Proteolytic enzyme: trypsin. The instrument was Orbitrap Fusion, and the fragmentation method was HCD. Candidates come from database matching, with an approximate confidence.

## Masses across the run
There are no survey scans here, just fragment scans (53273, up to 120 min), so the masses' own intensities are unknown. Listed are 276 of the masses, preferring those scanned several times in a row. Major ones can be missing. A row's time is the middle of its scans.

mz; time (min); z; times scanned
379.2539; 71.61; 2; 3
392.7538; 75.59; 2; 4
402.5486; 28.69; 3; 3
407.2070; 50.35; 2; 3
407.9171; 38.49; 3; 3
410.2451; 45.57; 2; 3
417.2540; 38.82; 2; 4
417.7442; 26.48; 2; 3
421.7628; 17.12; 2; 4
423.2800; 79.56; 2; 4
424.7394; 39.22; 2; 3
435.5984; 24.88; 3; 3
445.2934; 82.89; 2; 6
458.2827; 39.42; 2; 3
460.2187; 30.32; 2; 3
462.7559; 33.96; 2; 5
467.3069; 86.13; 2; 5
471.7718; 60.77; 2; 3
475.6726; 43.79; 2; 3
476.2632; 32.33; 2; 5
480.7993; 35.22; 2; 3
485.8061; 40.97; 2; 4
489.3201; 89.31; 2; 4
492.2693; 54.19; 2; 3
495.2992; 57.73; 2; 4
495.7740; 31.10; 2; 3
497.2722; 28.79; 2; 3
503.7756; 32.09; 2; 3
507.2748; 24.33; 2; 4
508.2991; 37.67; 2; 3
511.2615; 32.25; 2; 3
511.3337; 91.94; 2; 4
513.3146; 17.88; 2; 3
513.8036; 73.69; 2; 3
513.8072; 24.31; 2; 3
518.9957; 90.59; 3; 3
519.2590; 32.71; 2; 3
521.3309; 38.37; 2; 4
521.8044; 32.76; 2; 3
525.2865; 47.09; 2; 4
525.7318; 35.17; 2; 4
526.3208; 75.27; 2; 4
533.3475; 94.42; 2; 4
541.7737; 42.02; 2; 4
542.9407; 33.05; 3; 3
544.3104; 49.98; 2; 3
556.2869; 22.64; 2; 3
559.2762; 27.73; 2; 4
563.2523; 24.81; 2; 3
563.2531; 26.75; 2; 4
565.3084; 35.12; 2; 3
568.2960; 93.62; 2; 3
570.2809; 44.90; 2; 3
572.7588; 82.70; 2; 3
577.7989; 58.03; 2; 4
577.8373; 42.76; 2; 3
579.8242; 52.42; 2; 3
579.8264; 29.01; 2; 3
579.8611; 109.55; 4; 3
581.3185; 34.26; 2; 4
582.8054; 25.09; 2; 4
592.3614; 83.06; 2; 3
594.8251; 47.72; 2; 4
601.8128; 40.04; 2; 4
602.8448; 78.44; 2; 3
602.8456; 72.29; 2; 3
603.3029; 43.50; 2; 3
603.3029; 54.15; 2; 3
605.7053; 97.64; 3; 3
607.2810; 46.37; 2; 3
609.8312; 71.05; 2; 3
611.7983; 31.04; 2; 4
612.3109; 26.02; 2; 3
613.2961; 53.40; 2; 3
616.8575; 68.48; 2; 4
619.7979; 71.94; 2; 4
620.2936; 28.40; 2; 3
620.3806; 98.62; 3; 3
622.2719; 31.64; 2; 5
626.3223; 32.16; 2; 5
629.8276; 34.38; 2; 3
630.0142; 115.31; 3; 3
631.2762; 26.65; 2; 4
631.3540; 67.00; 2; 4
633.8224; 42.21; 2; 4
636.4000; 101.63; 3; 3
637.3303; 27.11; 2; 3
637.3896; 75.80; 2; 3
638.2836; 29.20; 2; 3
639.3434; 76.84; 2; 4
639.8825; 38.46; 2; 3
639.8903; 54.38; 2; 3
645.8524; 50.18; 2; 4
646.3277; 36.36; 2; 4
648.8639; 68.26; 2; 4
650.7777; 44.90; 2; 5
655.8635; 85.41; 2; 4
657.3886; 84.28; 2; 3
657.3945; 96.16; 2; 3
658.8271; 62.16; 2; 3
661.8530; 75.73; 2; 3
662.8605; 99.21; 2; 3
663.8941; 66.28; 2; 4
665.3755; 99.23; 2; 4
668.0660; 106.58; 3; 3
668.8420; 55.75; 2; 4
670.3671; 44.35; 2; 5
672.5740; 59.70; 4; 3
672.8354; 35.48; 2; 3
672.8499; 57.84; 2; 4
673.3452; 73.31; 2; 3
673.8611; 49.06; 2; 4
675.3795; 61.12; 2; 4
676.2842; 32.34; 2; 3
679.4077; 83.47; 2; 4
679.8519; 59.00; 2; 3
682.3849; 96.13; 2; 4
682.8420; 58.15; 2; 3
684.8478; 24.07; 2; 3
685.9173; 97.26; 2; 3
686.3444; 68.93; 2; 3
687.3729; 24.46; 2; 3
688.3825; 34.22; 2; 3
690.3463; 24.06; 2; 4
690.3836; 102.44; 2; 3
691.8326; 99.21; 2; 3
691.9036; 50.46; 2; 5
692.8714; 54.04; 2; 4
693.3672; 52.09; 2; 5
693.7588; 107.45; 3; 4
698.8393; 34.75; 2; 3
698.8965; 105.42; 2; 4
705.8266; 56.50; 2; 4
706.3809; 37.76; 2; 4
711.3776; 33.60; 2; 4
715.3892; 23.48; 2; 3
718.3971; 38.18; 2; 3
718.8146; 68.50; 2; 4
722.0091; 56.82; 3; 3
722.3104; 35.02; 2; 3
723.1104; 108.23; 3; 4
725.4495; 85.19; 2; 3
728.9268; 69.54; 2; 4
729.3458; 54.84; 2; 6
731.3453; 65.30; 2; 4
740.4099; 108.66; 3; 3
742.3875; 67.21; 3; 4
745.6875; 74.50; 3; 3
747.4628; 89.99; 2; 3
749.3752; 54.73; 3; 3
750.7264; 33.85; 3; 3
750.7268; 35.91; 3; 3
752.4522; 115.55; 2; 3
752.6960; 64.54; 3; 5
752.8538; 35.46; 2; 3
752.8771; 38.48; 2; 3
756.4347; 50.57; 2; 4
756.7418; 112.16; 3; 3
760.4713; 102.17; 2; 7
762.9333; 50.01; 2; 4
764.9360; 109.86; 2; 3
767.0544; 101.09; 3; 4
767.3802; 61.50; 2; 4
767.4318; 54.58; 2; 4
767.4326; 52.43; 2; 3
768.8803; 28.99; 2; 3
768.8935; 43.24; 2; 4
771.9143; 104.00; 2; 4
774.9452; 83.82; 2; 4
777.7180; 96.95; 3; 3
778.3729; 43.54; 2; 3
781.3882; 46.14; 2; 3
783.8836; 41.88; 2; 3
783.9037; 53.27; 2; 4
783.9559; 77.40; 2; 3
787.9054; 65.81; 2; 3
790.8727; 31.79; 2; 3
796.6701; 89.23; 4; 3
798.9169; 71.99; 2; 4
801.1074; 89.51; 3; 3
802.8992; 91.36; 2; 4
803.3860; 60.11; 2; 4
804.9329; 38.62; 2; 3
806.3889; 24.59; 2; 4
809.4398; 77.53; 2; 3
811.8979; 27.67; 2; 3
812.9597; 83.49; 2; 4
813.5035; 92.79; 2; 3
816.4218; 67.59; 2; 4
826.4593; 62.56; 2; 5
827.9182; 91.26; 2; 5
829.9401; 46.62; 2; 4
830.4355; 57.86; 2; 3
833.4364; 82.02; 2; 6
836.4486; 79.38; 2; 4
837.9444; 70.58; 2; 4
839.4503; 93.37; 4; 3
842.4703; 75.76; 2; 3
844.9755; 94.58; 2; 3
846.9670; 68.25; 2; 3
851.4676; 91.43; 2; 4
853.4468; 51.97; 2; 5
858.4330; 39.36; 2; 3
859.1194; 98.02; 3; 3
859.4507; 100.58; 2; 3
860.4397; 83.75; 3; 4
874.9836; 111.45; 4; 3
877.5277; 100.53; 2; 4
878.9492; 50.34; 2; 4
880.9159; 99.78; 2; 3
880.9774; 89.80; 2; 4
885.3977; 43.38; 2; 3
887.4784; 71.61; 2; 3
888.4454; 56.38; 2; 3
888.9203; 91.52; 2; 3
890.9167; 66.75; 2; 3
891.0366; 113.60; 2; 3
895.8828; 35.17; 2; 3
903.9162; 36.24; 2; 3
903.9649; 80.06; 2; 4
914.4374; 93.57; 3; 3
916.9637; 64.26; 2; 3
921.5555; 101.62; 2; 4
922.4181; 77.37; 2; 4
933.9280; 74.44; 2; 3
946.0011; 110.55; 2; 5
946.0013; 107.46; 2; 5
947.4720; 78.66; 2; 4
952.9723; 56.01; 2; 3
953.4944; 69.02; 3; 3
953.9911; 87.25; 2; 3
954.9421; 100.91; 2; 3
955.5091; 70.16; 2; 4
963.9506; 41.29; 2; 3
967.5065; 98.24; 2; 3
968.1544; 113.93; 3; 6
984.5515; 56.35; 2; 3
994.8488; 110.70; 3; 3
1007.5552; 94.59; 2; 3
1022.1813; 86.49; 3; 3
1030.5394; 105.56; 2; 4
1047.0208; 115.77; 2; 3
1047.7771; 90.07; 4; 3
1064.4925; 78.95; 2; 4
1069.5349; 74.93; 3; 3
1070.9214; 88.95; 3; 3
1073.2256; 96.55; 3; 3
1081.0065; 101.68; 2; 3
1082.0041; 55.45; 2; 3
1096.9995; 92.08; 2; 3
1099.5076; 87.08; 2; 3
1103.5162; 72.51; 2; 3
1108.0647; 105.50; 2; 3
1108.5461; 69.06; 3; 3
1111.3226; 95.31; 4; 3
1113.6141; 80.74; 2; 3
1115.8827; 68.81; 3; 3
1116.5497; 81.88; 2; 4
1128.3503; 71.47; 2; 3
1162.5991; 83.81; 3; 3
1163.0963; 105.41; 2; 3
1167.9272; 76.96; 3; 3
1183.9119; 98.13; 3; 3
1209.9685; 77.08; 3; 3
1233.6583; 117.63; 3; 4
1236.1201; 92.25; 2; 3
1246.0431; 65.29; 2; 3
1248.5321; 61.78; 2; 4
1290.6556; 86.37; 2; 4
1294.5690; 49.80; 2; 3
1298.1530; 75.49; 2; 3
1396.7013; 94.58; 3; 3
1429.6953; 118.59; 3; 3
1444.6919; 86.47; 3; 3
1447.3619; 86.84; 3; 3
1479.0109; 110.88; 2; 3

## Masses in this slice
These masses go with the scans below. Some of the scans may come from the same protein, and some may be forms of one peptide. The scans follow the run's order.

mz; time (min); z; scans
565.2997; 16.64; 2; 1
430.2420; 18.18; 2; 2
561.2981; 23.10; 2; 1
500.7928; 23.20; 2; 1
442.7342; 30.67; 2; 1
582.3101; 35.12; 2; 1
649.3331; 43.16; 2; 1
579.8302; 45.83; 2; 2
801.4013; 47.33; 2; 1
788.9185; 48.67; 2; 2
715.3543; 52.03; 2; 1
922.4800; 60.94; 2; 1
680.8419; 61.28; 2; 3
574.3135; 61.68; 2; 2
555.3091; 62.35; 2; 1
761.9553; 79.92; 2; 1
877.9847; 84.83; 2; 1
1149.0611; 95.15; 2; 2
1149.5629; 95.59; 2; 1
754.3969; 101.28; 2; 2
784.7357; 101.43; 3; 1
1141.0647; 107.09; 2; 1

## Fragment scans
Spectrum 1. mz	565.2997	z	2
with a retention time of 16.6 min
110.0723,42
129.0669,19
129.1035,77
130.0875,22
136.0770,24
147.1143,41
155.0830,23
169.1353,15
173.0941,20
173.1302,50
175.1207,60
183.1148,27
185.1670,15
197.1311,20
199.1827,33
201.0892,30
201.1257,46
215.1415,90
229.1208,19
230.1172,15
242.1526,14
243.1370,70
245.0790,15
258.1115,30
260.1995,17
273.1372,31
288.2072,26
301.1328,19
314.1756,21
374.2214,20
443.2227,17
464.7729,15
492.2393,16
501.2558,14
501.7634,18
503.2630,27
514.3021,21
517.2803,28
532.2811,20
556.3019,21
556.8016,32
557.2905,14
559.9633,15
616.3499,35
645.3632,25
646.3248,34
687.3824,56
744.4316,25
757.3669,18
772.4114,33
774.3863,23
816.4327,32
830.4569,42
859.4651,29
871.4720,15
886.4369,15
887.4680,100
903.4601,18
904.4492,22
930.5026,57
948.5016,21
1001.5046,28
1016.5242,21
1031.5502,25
Ion assignments:
mz,ion
175.1207,y_1 +R
374.2214,y_3 +AQ
503.2630,y_4 +E
616.3499,y_5 +L
687.3824,y_6 +A
816.4327,y_7 +E
887.4680,y_8 +A
1016.5242,y_9 +E
243.1370,b_2 +LE
314.1756,b_3 +A
443.2227,b_4 +E
215.1415,a_2
556.3019,p-18^2
Peptide call: LEAEALEAQR - strong

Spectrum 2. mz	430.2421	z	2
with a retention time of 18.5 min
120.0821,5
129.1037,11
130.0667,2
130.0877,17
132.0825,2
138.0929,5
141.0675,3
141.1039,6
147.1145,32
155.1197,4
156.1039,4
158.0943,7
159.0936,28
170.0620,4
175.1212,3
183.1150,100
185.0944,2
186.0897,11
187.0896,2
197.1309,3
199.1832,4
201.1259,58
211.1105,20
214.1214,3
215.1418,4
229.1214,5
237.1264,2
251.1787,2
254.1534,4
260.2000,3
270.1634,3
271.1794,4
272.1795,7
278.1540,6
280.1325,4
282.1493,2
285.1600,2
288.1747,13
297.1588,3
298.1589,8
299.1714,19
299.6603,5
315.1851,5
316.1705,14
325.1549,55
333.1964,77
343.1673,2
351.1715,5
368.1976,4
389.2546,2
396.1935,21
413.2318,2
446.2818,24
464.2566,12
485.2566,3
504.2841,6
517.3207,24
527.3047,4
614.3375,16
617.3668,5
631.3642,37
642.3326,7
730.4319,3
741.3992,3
Ion assignments:
mz,ion
147.1145,y_1 +K
333.1964,y_2 +W
446.2818,y_3 +L
517.3207,y_4 +A
631.3642,y_5 +N
730.4319,y_6 +V
229.1214,b_2 +EV
343.1673,b_3 +N
129.1037,y_1-18
130.0877,y_1-17
315.1851,y_2-18
316.1705,y_2-17
614.3375,y_5-17
211.1105,b_2-18
325.1549,b_3-18
396.1935,b_4-18
201.1259,a_2
158.0943,int(NA-28)
186.0897,int(NA)
214.1214,int(VN)
285.1600,int(VNA)
485.2566,int(NALW)
159.0936,imm. W
Peptide call: EVNALWK - very strong

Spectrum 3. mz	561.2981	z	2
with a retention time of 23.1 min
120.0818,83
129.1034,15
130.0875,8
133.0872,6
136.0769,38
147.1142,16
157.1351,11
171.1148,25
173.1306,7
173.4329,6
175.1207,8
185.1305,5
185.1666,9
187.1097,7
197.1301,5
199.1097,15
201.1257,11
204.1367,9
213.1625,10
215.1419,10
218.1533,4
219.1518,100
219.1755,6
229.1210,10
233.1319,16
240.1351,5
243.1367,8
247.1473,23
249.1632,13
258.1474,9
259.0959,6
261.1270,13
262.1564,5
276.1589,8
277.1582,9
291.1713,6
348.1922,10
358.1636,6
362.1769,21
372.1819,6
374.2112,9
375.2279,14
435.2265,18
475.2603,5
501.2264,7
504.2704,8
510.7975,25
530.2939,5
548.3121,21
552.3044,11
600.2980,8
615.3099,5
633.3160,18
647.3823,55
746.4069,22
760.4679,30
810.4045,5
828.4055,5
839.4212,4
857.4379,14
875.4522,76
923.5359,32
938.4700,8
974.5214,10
Ion assignments:
mz,ion
147.1142,y_1 +K
276.1589,y_2 +E
375.2279,y_3 +V
504.2704,y_4 +E
633.3160,y_5 +E
746.4069,y_6 +I
875.4522,y_7 +E
974.5214,y_8 +V
247.1473,b_2 +FV
129.1034,y_1-18
130.0875,y_1-17
258.1474,y_2-18
615.3099,y_5-18
857.4379,y_7-18
600.2980,b_5-18
219.1518,a_2
348.1922,a_3
201.1257,int(VE-28)
215.1419,int(EI-28)
229.1210,int(VE)
243.1367,int(EI)
259.0959,int(EE)
358.1636,int(EEV)
372.1819,int(EIE)
501.2264,int(EIEE)
120.0818,imm. F
Peptide call: FVEIEEVEK - very strong
Looks chimeric with: TPYIVLSGSGK (2+, m/z 561.32): b_2 199.1097, y_2 204.1367, y_3 291.1713, b_3 362.1769, y_5 435.2265, b_4 475.2603, y_6 548.3121, y_7 647.3823, y_8 760.4679, y_9 923.5359

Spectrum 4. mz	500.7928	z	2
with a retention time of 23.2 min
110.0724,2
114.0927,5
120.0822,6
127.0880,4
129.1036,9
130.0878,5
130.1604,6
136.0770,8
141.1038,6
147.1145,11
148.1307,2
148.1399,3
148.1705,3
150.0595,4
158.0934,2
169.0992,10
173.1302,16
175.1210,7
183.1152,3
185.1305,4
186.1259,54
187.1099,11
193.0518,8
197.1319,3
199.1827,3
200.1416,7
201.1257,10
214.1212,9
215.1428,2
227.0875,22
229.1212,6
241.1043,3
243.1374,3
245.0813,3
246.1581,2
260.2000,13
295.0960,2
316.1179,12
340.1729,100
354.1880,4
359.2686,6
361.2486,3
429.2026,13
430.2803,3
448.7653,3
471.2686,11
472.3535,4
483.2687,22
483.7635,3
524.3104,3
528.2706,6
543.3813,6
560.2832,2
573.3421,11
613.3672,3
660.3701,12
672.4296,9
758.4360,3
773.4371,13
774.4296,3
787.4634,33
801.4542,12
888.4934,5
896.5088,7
Ion assignments:
mz,ion
147.1145,y_1 +K
260.2000,y_2 +L
359.2686,y_3 +V
472.3535,y_4 +L
672.4296,y_6 +EA
787.4634,y_7 +D
214.1212,b_2 +NV
129.1036,y_1-18
130.0878,y_1-17
186.1259,a_2
316.1179,int(DEA)
429.2026,int(DEAL)
Peptide call: NVDEALVLK - very strong

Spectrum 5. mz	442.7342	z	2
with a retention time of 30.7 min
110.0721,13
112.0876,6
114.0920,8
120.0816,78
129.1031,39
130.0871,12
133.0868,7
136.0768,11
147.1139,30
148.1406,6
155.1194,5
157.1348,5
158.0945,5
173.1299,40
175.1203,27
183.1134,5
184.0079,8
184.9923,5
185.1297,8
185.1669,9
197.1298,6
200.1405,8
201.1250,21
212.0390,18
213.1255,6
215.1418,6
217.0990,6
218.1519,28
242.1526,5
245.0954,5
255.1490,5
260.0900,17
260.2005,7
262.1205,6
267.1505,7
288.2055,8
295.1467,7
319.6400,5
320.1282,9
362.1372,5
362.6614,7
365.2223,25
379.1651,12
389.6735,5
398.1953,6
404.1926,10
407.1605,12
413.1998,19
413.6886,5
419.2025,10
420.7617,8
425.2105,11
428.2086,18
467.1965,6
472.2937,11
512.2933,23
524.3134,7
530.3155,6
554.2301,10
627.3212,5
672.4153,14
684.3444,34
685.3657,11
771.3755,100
Ion assignments:
mz,ion
147.1139,y_1 +K
218.1519,y_2 +A
365.2223,y_3 +F
512.2933,y_4 +F
627.3212,y_5 +D
684.3444,y_6 +G
771.3755,y_7 +S
201.1250,b_2 +IS
129.1031,y_1-18
130.0871,y_1-17
200.1405,y_2-18
183.1134,b_2-18
173.1299,a_2
260.0900,int(SGD)
267.1505,int(FF-28)
295.1467,int(FF)
320.1282,int(GDF)
407.1605,int(SGDF)
467.1965,int(GDFF)
120.0816,imm. F
Peptide call: ISGDFFAK - very strong

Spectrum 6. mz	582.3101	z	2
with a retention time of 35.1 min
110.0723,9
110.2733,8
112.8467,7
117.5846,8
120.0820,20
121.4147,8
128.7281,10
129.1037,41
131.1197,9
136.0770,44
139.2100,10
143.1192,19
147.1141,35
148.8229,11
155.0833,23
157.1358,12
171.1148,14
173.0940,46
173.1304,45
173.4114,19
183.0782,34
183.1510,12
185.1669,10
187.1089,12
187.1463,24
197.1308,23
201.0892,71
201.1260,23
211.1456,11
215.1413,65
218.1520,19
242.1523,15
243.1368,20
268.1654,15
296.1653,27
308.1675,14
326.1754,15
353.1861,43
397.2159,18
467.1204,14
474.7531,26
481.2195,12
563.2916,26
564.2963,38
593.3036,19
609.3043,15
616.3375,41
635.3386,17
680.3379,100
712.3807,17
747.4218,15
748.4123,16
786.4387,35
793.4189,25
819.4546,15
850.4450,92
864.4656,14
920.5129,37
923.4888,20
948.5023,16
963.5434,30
Ion assignments:
mz,ion
147.1141,y_1 +K
218.1520,y_2 +A
593.3036,y_5 +IM(+15.99)D
680.3379,y_6 +S
793.4189,y_7 +L
397.2159,y_7^2
850.4450,y_8 +G
201.0892,b_2 +EA
129.1037,y_1-18
201.1260,y_2-17
616.3375,y_6-64
183.0782,b_2-18
296.1653,b_3-18
353.1861,b_4-18
173.0940,a_2
242.1523,int(ALG)
Peptide call: EALGLSIM(+15.99)DAK - very strong

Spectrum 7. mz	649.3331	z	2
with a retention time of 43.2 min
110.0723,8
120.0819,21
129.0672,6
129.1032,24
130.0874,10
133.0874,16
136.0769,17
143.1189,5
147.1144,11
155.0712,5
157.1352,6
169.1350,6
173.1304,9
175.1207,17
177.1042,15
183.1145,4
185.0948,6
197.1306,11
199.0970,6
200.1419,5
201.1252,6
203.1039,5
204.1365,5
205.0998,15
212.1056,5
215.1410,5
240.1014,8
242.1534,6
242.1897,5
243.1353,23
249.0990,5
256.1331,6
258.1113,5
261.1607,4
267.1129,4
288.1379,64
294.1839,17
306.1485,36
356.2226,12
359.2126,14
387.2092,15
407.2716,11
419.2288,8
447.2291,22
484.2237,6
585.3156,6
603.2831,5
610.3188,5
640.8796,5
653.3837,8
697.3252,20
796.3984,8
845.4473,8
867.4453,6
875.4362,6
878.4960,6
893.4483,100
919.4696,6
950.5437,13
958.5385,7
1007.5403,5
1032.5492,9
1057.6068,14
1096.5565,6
Ion assignments:
mz,ion
147.1144,y_1 +K
204.1365,y_2 +G
419.2288,y_4 +QS
697.3252,y_6 +YD
796.3984,y_7 +V
893.4483,y_8 +P
447.2291,y_8^2
205.0998,b_2 +GF
306.1485,b_3 +T
129.1032,y_1-18
130.0874,y_1-17
875.4362,y_8-18
288.1379,b_3-18
387.2092,b_4-18
177.1042,a_2
169.1350,int(VP-28)
173.1304,int(TV-28)
183.1145,int(TV-18)
197.1306,int(VP)
201.1252,int(TV)
603.2831,int(PVYDQ)
120.0819,imm. F
136.0769,imm. Y
Peptide call: GFTVPVYDQSGK - very strong

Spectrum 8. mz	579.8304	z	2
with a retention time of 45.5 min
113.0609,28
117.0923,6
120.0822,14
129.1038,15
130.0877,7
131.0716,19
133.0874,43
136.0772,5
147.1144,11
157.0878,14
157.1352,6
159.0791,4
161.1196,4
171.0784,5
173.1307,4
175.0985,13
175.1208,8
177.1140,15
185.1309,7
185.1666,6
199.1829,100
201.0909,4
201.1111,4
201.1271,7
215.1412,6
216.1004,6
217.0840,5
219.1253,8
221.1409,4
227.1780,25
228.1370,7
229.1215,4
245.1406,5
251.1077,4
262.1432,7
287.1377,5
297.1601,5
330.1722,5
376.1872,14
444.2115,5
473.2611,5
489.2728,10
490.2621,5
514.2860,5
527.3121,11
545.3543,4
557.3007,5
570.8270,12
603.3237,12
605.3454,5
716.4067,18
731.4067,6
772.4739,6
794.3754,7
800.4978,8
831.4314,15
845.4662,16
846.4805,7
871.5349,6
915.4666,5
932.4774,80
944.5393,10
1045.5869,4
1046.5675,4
Ion assignments:
mz,ion
147.1144,y_1 +K
262.1432,y_2 +D
376.1872,y_3 +N
489.2728,y_4 +L
716.4067,y_6 +LN
831.4314,y_7 +D
932.4774,y_8 +T
227.1780,b_2 +LI
129.1038,y_1-18
130.0877,y_1-17
514.2860,y_9-18^2
199.1829,a_2
570.8270,p-18^2
201.1271,int(DL-28)
215.1412,int(IT)
217.0840,int(TD)
228.1370,int(LN)
229.1215,int(DL)
330.1722,int(ITD)
444.2115,int(TDLN)
Peptide call: LITDLNLNDK - very strong

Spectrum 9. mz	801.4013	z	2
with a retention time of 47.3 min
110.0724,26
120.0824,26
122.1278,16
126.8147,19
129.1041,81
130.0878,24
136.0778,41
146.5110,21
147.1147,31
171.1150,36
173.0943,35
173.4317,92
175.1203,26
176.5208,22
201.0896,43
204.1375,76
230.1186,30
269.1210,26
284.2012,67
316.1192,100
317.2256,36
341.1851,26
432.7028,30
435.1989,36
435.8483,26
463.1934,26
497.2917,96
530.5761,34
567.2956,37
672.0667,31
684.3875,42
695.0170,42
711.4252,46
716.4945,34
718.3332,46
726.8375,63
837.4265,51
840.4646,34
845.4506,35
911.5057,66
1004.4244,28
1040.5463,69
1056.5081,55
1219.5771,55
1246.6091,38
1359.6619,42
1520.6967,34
Ion assignments:
mz,ion
147.1147,y_1 +K
204.1375,y_2 +G
317.2256,y_3 +I
711.4252,y_7
840.4646,y_8 +E
911.5057,y_9 +A
1040.5463,y_10 +E
201.0896,b_2 +AE
316.1192,b_3 +D
463.1934,b_4 +F
129.1041,y_1-18
130.0878,y_1-17
173.0943,a_2
284.2012,int(IIG)
110.0724,imm. H
120.0824,imm. F
Peptide call: AEDFVEAEGSHIIGK - very strong

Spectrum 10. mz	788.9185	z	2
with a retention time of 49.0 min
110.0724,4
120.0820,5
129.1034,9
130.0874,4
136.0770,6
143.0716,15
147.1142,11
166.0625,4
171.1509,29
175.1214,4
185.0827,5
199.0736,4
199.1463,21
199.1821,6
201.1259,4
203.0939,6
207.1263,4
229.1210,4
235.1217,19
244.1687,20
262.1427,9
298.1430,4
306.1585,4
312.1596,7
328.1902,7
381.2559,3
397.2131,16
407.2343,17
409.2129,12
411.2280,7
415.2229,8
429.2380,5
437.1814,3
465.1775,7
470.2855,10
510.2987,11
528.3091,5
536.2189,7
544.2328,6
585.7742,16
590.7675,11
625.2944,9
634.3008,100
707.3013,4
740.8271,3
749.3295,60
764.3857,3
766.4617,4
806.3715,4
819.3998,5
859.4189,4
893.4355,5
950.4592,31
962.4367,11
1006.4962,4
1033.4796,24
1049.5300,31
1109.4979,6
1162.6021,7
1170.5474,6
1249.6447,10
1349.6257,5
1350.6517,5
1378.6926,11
Ion assignments:
mz,ion
147.1142,y_1 +K
244.1687,y_2 +P
407.2343,y_3 +Y
764.3857,y_6 +EEV
893.4355,y_7 +E
950.4592,y_8 +G
1049.5300,y_9 +V
1162.6021,y_10 +I
1249.6447,y_11 +S
1378.6926,y_12 +E
199.1463,b_2 +VV
328.1902,b_3 +E
415.2229,b_4 +S
528.3091,b_5 +I
129.1034,y_1-18
130.0874,y_1-17
397.2131,b_4-18
510.2987,b_5-18
171.1509,a_2
429.2380,int(VESI)
136.0770,imm. Y
Peptide call: VVESIVGEEEVYPK - very strong

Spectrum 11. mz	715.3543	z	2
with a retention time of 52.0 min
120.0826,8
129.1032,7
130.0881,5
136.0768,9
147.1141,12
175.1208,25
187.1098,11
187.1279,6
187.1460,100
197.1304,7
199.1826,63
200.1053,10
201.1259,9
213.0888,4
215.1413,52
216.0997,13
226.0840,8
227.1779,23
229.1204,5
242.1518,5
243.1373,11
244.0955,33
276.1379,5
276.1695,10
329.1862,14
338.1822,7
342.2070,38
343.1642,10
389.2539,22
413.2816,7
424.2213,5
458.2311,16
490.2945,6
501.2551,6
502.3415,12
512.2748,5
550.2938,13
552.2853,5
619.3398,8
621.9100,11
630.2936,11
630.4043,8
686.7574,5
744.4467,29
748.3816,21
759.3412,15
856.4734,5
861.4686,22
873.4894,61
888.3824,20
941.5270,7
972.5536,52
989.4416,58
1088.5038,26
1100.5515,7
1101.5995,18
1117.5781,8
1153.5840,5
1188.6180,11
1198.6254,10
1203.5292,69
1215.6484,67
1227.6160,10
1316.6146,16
Ion assignments:
mz,ion
175.1208,y_1 +R
338.1822,y_2 +Y
501.2551,y_3 +Y
630.2936,y_4 +E
759.3412,y_5 +E
888.3824,y_6 +E
989.4416,y_7 +T
1088.5038,y_8 +V
1203.5292,y_9 +D
1316.6146,y_10 +L
227.1779,b_2 +IL
342.2070,b_3 +D
199.1826,a_2
136.0768,imm. Y
Peptide call: ILDVTEEEYYR - very strong

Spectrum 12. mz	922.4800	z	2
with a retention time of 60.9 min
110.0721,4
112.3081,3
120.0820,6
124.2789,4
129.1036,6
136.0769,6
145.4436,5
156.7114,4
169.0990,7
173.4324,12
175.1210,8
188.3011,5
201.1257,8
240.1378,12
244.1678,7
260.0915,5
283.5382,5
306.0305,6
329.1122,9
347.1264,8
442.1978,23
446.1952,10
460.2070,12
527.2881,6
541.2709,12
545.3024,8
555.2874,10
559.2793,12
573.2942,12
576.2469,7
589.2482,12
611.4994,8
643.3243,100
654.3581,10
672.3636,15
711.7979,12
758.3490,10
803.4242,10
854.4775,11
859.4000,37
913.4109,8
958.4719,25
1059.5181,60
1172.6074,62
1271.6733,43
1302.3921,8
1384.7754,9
Ion assignments:
mz,ion
175.1210,y_1 +R
643.3243,y_5
758.3490,y_6 +D
859.4000,y_7 +T
958.4719,y_8 +V
1059.5181,y_9 +T
1172.6074,y_10 +I
1271.6733,y_11 +V
201.1257,b_2 +IS
460.2070,b_5 +DGS
573.2942,b_6 +I
672.3636,b_7 +V
442.1978,b_5-18
555.2874,b_6-18
654.3581,b_7-18
545.3024,a_6
260.0915,int(SDG)
347.1264,int(SDGS)
Peptide call: ISDGSIVITVTDPENQR - strong

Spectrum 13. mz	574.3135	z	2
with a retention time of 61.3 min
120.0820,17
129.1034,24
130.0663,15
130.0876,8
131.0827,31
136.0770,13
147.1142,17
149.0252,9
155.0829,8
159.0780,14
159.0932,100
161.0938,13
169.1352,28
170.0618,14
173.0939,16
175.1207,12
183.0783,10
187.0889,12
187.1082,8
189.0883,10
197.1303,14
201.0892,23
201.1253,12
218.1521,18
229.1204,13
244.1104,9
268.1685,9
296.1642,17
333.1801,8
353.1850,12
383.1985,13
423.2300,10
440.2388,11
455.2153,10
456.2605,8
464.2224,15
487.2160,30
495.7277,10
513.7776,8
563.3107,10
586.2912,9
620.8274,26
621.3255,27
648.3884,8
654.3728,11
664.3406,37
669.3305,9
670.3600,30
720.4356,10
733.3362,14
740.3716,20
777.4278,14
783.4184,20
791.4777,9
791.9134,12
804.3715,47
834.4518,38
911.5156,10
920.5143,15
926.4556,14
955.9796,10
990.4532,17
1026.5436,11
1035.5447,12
Compared with scan 6, this peptide measures about 15.99 Da lighter. Recurring here: scan 6's b_2, y_1 and y_2. Moved by the same mass: scan 6's y_6 to 664.3406, y_7 to 777.4278, y_8 to 834.4518.
Ion assignments:
mz,ion
147.1142,y_1 +K
218.1521,y_2 +A
333.1801,y_3 +D
464.2224,y_4 +M
664.3406,y_6 +SI
777.4278,y_7 +L
834.4518,y_8 +G
201.0892,b_2 +EA
129.1034,y_1-18
130.0876,y_1-17
201.1253,y_2-17
183.0783,b_2-18
296.1642,b_3-18
353.1850,b_4-18
173.0939,a_2
Peptide call: EALGLSIMDAK - very strong
Looks chimeric with: SAWAM(+15.99)YFEK (2+, m/z 574.77): b_2 159.0780, y_3 423.2300, y_4 586.2912, y_6 804.3715, y_7 990.4532

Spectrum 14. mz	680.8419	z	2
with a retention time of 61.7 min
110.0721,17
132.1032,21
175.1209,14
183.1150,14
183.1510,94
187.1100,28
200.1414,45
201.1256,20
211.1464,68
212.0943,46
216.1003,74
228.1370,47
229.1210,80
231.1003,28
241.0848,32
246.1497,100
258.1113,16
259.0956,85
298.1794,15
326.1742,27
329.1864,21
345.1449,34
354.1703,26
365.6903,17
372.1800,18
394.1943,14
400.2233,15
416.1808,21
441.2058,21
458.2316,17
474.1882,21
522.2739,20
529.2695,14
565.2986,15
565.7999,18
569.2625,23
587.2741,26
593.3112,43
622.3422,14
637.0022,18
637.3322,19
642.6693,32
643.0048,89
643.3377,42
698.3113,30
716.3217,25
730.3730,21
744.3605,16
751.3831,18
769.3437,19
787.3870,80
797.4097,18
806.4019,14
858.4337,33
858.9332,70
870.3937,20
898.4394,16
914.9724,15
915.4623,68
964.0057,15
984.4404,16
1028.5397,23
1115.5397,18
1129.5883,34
Ion assignments:
mz,ion
132.1032,y_1 +I
246.1497,y_2 +N
259.0956,b_2 +EE
372.1800,b_3 +I
587.2741,b_5 +SQ
716.3217,b_6 +E
1115.5397,b_10
228.1370,y_2-18
229.1210,y_2-17
241.0848,b_2-18
354.1703,b_3-18
441.2058,b_4-18
569.2625,b_5-18
698.3113,b_6-18
769.3437,b_7-18
870.3937,b_8-18
984.4404,b_9-18
231.1003,a_2
329.1864,int(ISQ)
345.1449,int(SQE)
400.2233,int(ATNI)
416.1808,int(SQEA)
458.2316,int(EISQ)
Peptide call: EEISQEATNINI - very strong

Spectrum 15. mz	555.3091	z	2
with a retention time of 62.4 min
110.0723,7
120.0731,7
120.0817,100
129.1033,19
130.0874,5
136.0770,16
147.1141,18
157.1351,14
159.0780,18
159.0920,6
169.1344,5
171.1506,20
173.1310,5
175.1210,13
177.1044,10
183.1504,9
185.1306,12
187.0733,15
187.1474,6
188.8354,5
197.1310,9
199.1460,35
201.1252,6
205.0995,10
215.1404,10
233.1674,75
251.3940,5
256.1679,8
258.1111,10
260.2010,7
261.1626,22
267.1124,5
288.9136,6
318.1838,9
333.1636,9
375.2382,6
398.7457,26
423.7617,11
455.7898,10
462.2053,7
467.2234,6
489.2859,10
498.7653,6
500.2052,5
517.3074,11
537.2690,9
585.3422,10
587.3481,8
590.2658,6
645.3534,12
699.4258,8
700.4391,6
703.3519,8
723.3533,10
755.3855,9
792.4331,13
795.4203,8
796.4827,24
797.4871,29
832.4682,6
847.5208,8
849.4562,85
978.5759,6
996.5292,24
Ion assignments:
mz,ion
147.1141,y_1 +K
260.2010,y_2 +I
517.3074,y_4 +EQ
792.4331,y_6 +FQ
849.4562,y_7 +G
996.5292,y_8 +F
498.7653,y_8^2
261.1626,b_2 +LF
318.1838,b_3 +G
129.1033,y_1-18
130.0874,y_1-17
233.1674,a_2
177.1044,int(FG-28)
205.0995,int(FG)
258.1111,int(QE)
462.2053,int(GFQE)
120.0817,imm. F
Peptide call: LFGFQEQIK - very strong

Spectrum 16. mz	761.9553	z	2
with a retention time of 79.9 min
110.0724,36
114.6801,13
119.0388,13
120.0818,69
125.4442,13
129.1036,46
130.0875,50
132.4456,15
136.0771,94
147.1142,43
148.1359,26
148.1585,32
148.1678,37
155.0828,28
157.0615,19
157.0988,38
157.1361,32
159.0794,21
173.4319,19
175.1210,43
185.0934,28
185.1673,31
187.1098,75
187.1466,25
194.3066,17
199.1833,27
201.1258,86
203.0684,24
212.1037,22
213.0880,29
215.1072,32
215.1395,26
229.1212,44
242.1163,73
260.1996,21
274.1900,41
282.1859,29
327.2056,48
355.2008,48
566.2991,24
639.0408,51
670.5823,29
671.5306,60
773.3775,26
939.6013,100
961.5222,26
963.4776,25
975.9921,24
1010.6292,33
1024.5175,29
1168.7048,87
Ion assignments:
mz,ion
147.1142,y_1 +K
939.6013,y_9
1010.6292,y_10 +A
1168.7048,y_12 +SA
185.0934,b_2 +SP
242.1163,b_3 +G
355.2008,b_4 +L
129.1036,y_1-18
130.0875,y_1-17
566.2991,b_7-18
157.0988,a_2
327.2056,a_4
282.1859,int(PAI)
Peptide call: SPGLSAAPAIALEVVK - strong

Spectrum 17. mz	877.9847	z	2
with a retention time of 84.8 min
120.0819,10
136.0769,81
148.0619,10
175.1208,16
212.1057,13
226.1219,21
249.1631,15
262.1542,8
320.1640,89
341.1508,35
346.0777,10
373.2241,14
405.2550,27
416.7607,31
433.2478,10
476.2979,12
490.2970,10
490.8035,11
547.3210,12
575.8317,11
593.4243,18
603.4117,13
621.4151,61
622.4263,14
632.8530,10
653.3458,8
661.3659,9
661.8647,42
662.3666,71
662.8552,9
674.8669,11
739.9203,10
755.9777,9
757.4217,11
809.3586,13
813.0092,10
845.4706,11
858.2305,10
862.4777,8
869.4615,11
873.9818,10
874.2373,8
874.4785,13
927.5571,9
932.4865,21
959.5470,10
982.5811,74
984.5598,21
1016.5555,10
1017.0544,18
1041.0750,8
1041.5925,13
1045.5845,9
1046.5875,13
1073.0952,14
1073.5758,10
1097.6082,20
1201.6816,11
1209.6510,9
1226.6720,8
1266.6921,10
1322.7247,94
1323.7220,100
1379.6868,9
Ion assignments:
mz,ion
175.1208,y_1 +R
373.2241,y_3 +PT
982.5811,y_9
1097.6082,y_10 +D
1322.7247,y_12 +PQ
661.8647,y_12^2
320.1640,b_3 +VGY
433.2478,b_4 +I
653.3458,y_12-17^2
405.2550,a_4
341.1508,int(PQD)
136.0769,imm. Y
1323.7220,y_12+i
Peptide call: VGYIPQDPLTALNPTR - strong

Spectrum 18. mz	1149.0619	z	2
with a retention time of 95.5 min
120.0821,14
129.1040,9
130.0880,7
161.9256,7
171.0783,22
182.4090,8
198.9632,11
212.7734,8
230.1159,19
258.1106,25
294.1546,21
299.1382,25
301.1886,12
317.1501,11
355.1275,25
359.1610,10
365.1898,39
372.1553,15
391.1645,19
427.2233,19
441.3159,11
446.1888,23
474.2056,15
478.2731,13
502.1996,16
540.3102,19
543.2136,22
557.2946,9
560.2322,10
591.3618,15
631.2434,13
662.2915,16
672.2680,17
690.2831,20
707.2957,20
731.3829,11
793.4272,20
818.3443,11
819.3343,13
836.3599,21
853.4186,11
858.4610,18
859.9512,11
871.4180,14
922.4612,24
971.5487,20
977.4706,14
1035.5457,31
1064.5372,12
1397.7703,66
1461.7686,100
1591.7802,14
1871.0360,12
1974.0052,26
Ion assignments:
mz,ion
294.1546,y_2 +M(+15.99)K
365.1898,y_3 +A
478.2731,y_4 +L
591.3618,y_5 +L
793.4272,y_7 +SD
922.4612,y_8 +E
1035.5457,y_9 +I
1461.7686,y_13
731.3829,y_13^2
317.1501,b_3 +STQ
446.1888,b_4 +E
560.2322,b_5 +N
707.2957,b_6 +F
836.3599,b_7 +E
129.1040,y_1-18
130.0880,y_1-17
301.1886,y_3-64
858.4610,y_8-64
971.5487,y_9-64
1397.7703,y_13-64
171.0783,b_2-18
299.1382,b_3-18
543.2136,b_5-17
690.2831,b_6-17
818.3443,b_7-18
819.3343,b_7-17
230.1159,int(TQ)
258.1106,int(QE)
359.1610,int(TQE)
372.1553,int(QEN)
391.1645,int(ENF)
427.2233,int(PTEV)
540.3102,int(PTEVI)
120.0821,imm. F
Peptide call: STQENFEPTEVIESDLLAM(+15.99)K - very strong

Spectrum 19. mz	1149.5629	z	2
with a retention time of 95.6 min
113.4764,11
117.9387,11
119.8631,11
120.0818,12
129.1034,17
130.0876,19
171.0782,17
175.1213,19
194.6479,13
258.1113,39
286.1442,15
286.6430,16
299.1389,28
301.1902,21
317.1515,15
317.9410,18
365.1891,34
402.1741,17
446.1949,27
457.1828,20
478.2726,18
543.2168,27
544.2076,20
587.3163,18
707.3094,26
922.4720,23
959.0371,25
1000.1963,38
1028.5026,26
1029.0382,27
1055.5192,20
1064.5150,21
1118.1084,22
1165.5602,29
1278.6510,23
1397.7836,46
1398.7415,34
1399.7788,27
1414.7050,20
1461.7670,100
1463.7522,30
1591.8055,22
Ion assignments:
mz,ion
365.1891,y_3 +AM(+15.99)K
478.2726,y_4 +L
922.4720,y_8
1461.7670,y_13
317.1515,b_3 +STQ
446.1949,b_4 +E
707.3094,b_6 +NF
129.1034,y_1-18
130.0876,y_1-17
301.1902,y_3-64
171.0782,b_2-18
299.1389,b_3-18
543.2168,b_5-17
120.0818,imm. F
Peptide call: STQENFEPTEVIESDLLAM(+15.99)K with an M+1 precursor - strong

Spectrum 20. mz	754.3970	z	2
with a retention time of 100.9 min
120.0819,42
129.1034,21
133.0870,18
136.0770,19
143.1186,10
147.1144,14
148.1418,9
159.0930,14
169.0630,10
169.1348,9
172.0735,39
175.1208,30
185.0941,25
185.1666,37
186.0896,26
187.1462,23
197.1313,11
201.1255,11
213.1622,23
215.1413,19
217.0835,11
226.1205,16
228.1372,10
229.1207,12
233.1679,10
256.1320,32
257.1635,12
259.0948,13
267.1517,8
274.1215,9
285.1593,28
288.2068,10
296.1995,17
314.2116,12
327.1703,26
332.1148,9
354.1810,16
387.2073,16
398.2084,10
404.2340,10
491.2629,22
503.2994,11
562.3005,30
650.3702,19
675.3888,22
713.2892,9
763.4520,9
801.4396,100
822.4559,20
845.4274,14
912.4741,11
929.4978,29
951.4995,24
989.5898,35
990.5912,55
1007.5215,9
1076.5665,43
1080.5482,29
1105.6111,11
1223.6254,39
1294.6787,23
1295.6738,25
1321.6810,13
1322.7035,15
Ion assignments:
mz,ion
175.1208,y_1 +R
801.4396,y_7
929.4978,y_8 +Q
1076.5665,y_9 +F
172.0735,b_2 +GN
285.1593,b_3 +I
912.4741,y_8-17
257.1635,a_3
120.0819,imm. F
Peptide call: GNIFFQPVGMLER - very strong

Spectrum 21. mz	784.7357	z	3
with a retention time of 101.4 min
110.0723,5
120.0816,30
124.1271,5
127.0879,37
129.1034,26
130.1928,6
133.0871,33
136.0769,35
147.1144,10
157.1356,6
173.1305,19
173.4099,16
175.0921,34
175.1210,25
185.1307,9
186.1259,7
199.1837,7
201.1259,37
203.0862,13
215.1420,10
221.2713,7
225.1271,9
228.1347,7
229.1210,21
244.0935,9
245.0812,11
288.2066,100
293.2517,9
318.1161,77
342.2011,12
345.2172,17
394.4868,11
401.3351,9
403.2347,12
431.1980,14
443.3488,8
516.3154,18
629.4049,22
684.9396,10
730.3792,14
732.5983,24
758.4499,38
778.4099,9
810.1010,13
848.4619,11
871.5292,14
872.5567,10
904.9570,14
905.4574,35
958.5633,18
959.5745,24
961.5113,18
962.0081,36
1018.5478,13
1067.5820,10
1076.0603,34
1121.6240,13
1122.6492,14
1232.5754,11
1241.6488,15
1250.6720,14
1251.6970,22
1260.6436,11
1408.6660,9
Ion assignments:
mz,ion
175.1210,y_1 +R
288.2066,y_2 +L
403.2347,y_3 +D
516.3154,y_4 +I
629.4049,y_5 +L
758.4499,y_6 +E
871.5292,y_7 +I
958.5633,y_8 +S
1121.6240,y_9 +Y
1250.6720,y_10 +E
904.9570,y_15^2
961.5113,y_16^2 +L
203.0862,b_2 +AM
318.1161,b_3 +D
431.1980,b_4 +L
175.0921,a_2
136.0769,imm. Y
962.0081,y_16^2+i
Peptide call: AMDLLDEEGKEYSIELIDLR - very strong

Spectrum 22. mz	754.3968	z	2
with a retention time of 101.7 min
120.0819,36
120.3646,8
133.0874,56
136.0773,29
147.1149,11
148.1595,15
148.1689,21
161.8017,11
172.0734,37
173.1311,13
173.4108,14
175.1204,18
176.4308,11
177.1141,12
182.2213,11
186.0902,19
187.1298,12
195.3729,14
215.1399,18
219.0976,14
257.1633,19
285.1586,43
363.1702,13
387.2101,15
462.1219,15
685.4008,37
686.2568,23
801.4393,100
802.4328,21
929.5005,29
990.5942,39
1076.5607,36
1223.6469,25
The same precursor as scan 20. Recurring here: scan 20's b_2, b_3, y_1, y_7, y_8 and y_9.
Ion assignments:
mz,ion
175.1204,y_1 +R
801.4393,y_7
929.5005,y_8 +Q
1076.5607,y_9 +F
1223.6469,y_10 +F
172.0734,b_2 +GN
285.1586,b_3 +I
257.1633,a_3
120.0819,imm. F
Peptide call: GNIFFQPVGMLER - very strong

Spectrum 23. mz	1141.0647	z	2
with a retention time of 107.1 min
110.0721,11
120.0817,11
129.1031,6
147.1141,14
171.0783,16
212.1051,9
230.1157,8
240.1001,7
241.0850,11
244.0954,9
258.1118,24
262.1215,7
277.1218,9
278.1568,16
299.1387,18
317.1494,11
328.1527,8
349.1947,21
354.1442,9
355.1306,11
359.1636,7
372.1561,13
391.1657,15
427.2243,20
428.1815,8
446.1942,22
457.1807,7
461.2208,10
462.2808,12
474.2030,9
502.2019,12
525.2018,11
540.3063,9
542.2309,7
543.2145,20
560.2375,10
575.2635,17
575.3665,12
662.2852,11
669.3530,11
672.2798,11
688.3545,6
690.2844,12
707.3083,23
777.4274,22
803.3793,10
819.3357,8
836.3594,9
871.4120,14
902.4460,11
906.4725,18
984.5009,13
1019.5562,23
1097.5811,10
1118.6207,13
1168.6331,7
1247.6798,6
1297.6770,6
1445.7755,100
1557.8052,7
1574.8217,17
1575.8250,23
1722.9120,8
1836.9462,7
Against scan 18, the neutral mass is about 15.99 Da lighter. Shared peaks include scan 18's b_3, b_4, b_5, b_6 and b_7. Moved by the same mass: scan 18's y_2 to 278.1568, y_3 to 349.1947, y_4 to 462.2808, y_5 to 575.3665, y_7 to 777.4274.
Ion assignments:
mz,ion
147.1141,y_1 +K
278.1568,y_2 +M
349.1947,y_3 +A
462.2808,y_4 +L
575.3665,y_5 +L
777.4274,y_7 +SD
906.4725,y_8 +E
1019.5562,y_9 +I
1118.6207,y_10 +V
1247.6798,y_11 +E
1445.7755,y_13 +PT
1574.8217,y_14 +E
317.1494,b_3 +STQ
446.1942,b_4 +E
560.2375,b_5 +N
707.3083,b_6 +F
836.3594,b_7 +E
129.1031,y_1-18
1557.8052,y_14-17
171.0783,b_2-18
299.1387,b_3-18
428.1815,b_4-18
542.2309,b_5-18
543.2145,b_5-17
690.2844,b_6-17
212.1051,int(TQ-18)
230.1157,int(TQ)
240.1001,int(QE-18)
244.0954,int(EN)
258.1118,int(QE)
262.1215,int(NF)
277.1218,int(FE)
328.1527,int(EPT)
354.1442,int(QEN-18)
359.1636,int(TQE)
372.1561,int(QEN)
391.1657,int(ENF)
427.2243,int(PTEV)
540.3063,int(PTEVI)
669.3530,int(PTEVIE)
120.0817,imm. F
1575.8250,y_14+i
Peptide call: STQENFEPTEVIESDLLAMK - very strong

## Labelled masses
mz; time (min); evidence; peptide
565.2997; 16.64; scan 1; LEAEALEAQR
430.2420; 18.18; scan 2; EVNALWK
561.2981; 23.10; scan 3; FVEIEEVEK
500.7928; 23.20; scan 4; NVDEALVLK
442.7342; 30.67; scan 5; ISGDFFAK
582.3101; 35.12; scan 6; EALGLSIM(+15.99)DAK
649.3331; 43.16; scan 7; GFTVPVYDQSGK
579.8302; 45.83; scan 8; LITDLNLNDK
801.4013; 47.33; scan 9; AEDFVEAEGSHIIGK
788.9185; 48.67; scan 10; VVESIVGEEEVYPK
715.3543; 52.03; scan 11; ILDVTEEEYYR
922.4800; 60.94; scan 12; ISDGSIVITVTDPENQR
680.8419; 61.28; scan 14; EEISQEATNINI
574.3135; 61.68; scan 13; EALGLSIMDAK
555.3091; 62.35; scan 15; LFGFQEQIK
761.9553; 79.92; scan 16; SPGLSAAPAIALEVVK
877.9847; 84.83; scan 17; VGYIPQDPLTALNPTR
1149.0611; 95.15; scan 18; STQENFEPTEVIESDLLAM(+15.99)K
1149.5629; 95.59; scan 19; STQENFEPTEVIESDLLAM(+15.99)K with an M+1 precursor
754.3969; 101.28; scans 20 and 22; GNIFFQPVGMLER
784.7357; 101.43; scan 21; AMDLLDEEGKEYSIELIDLR
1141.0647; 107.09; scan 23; STQENFEPTEVIESDLLAMK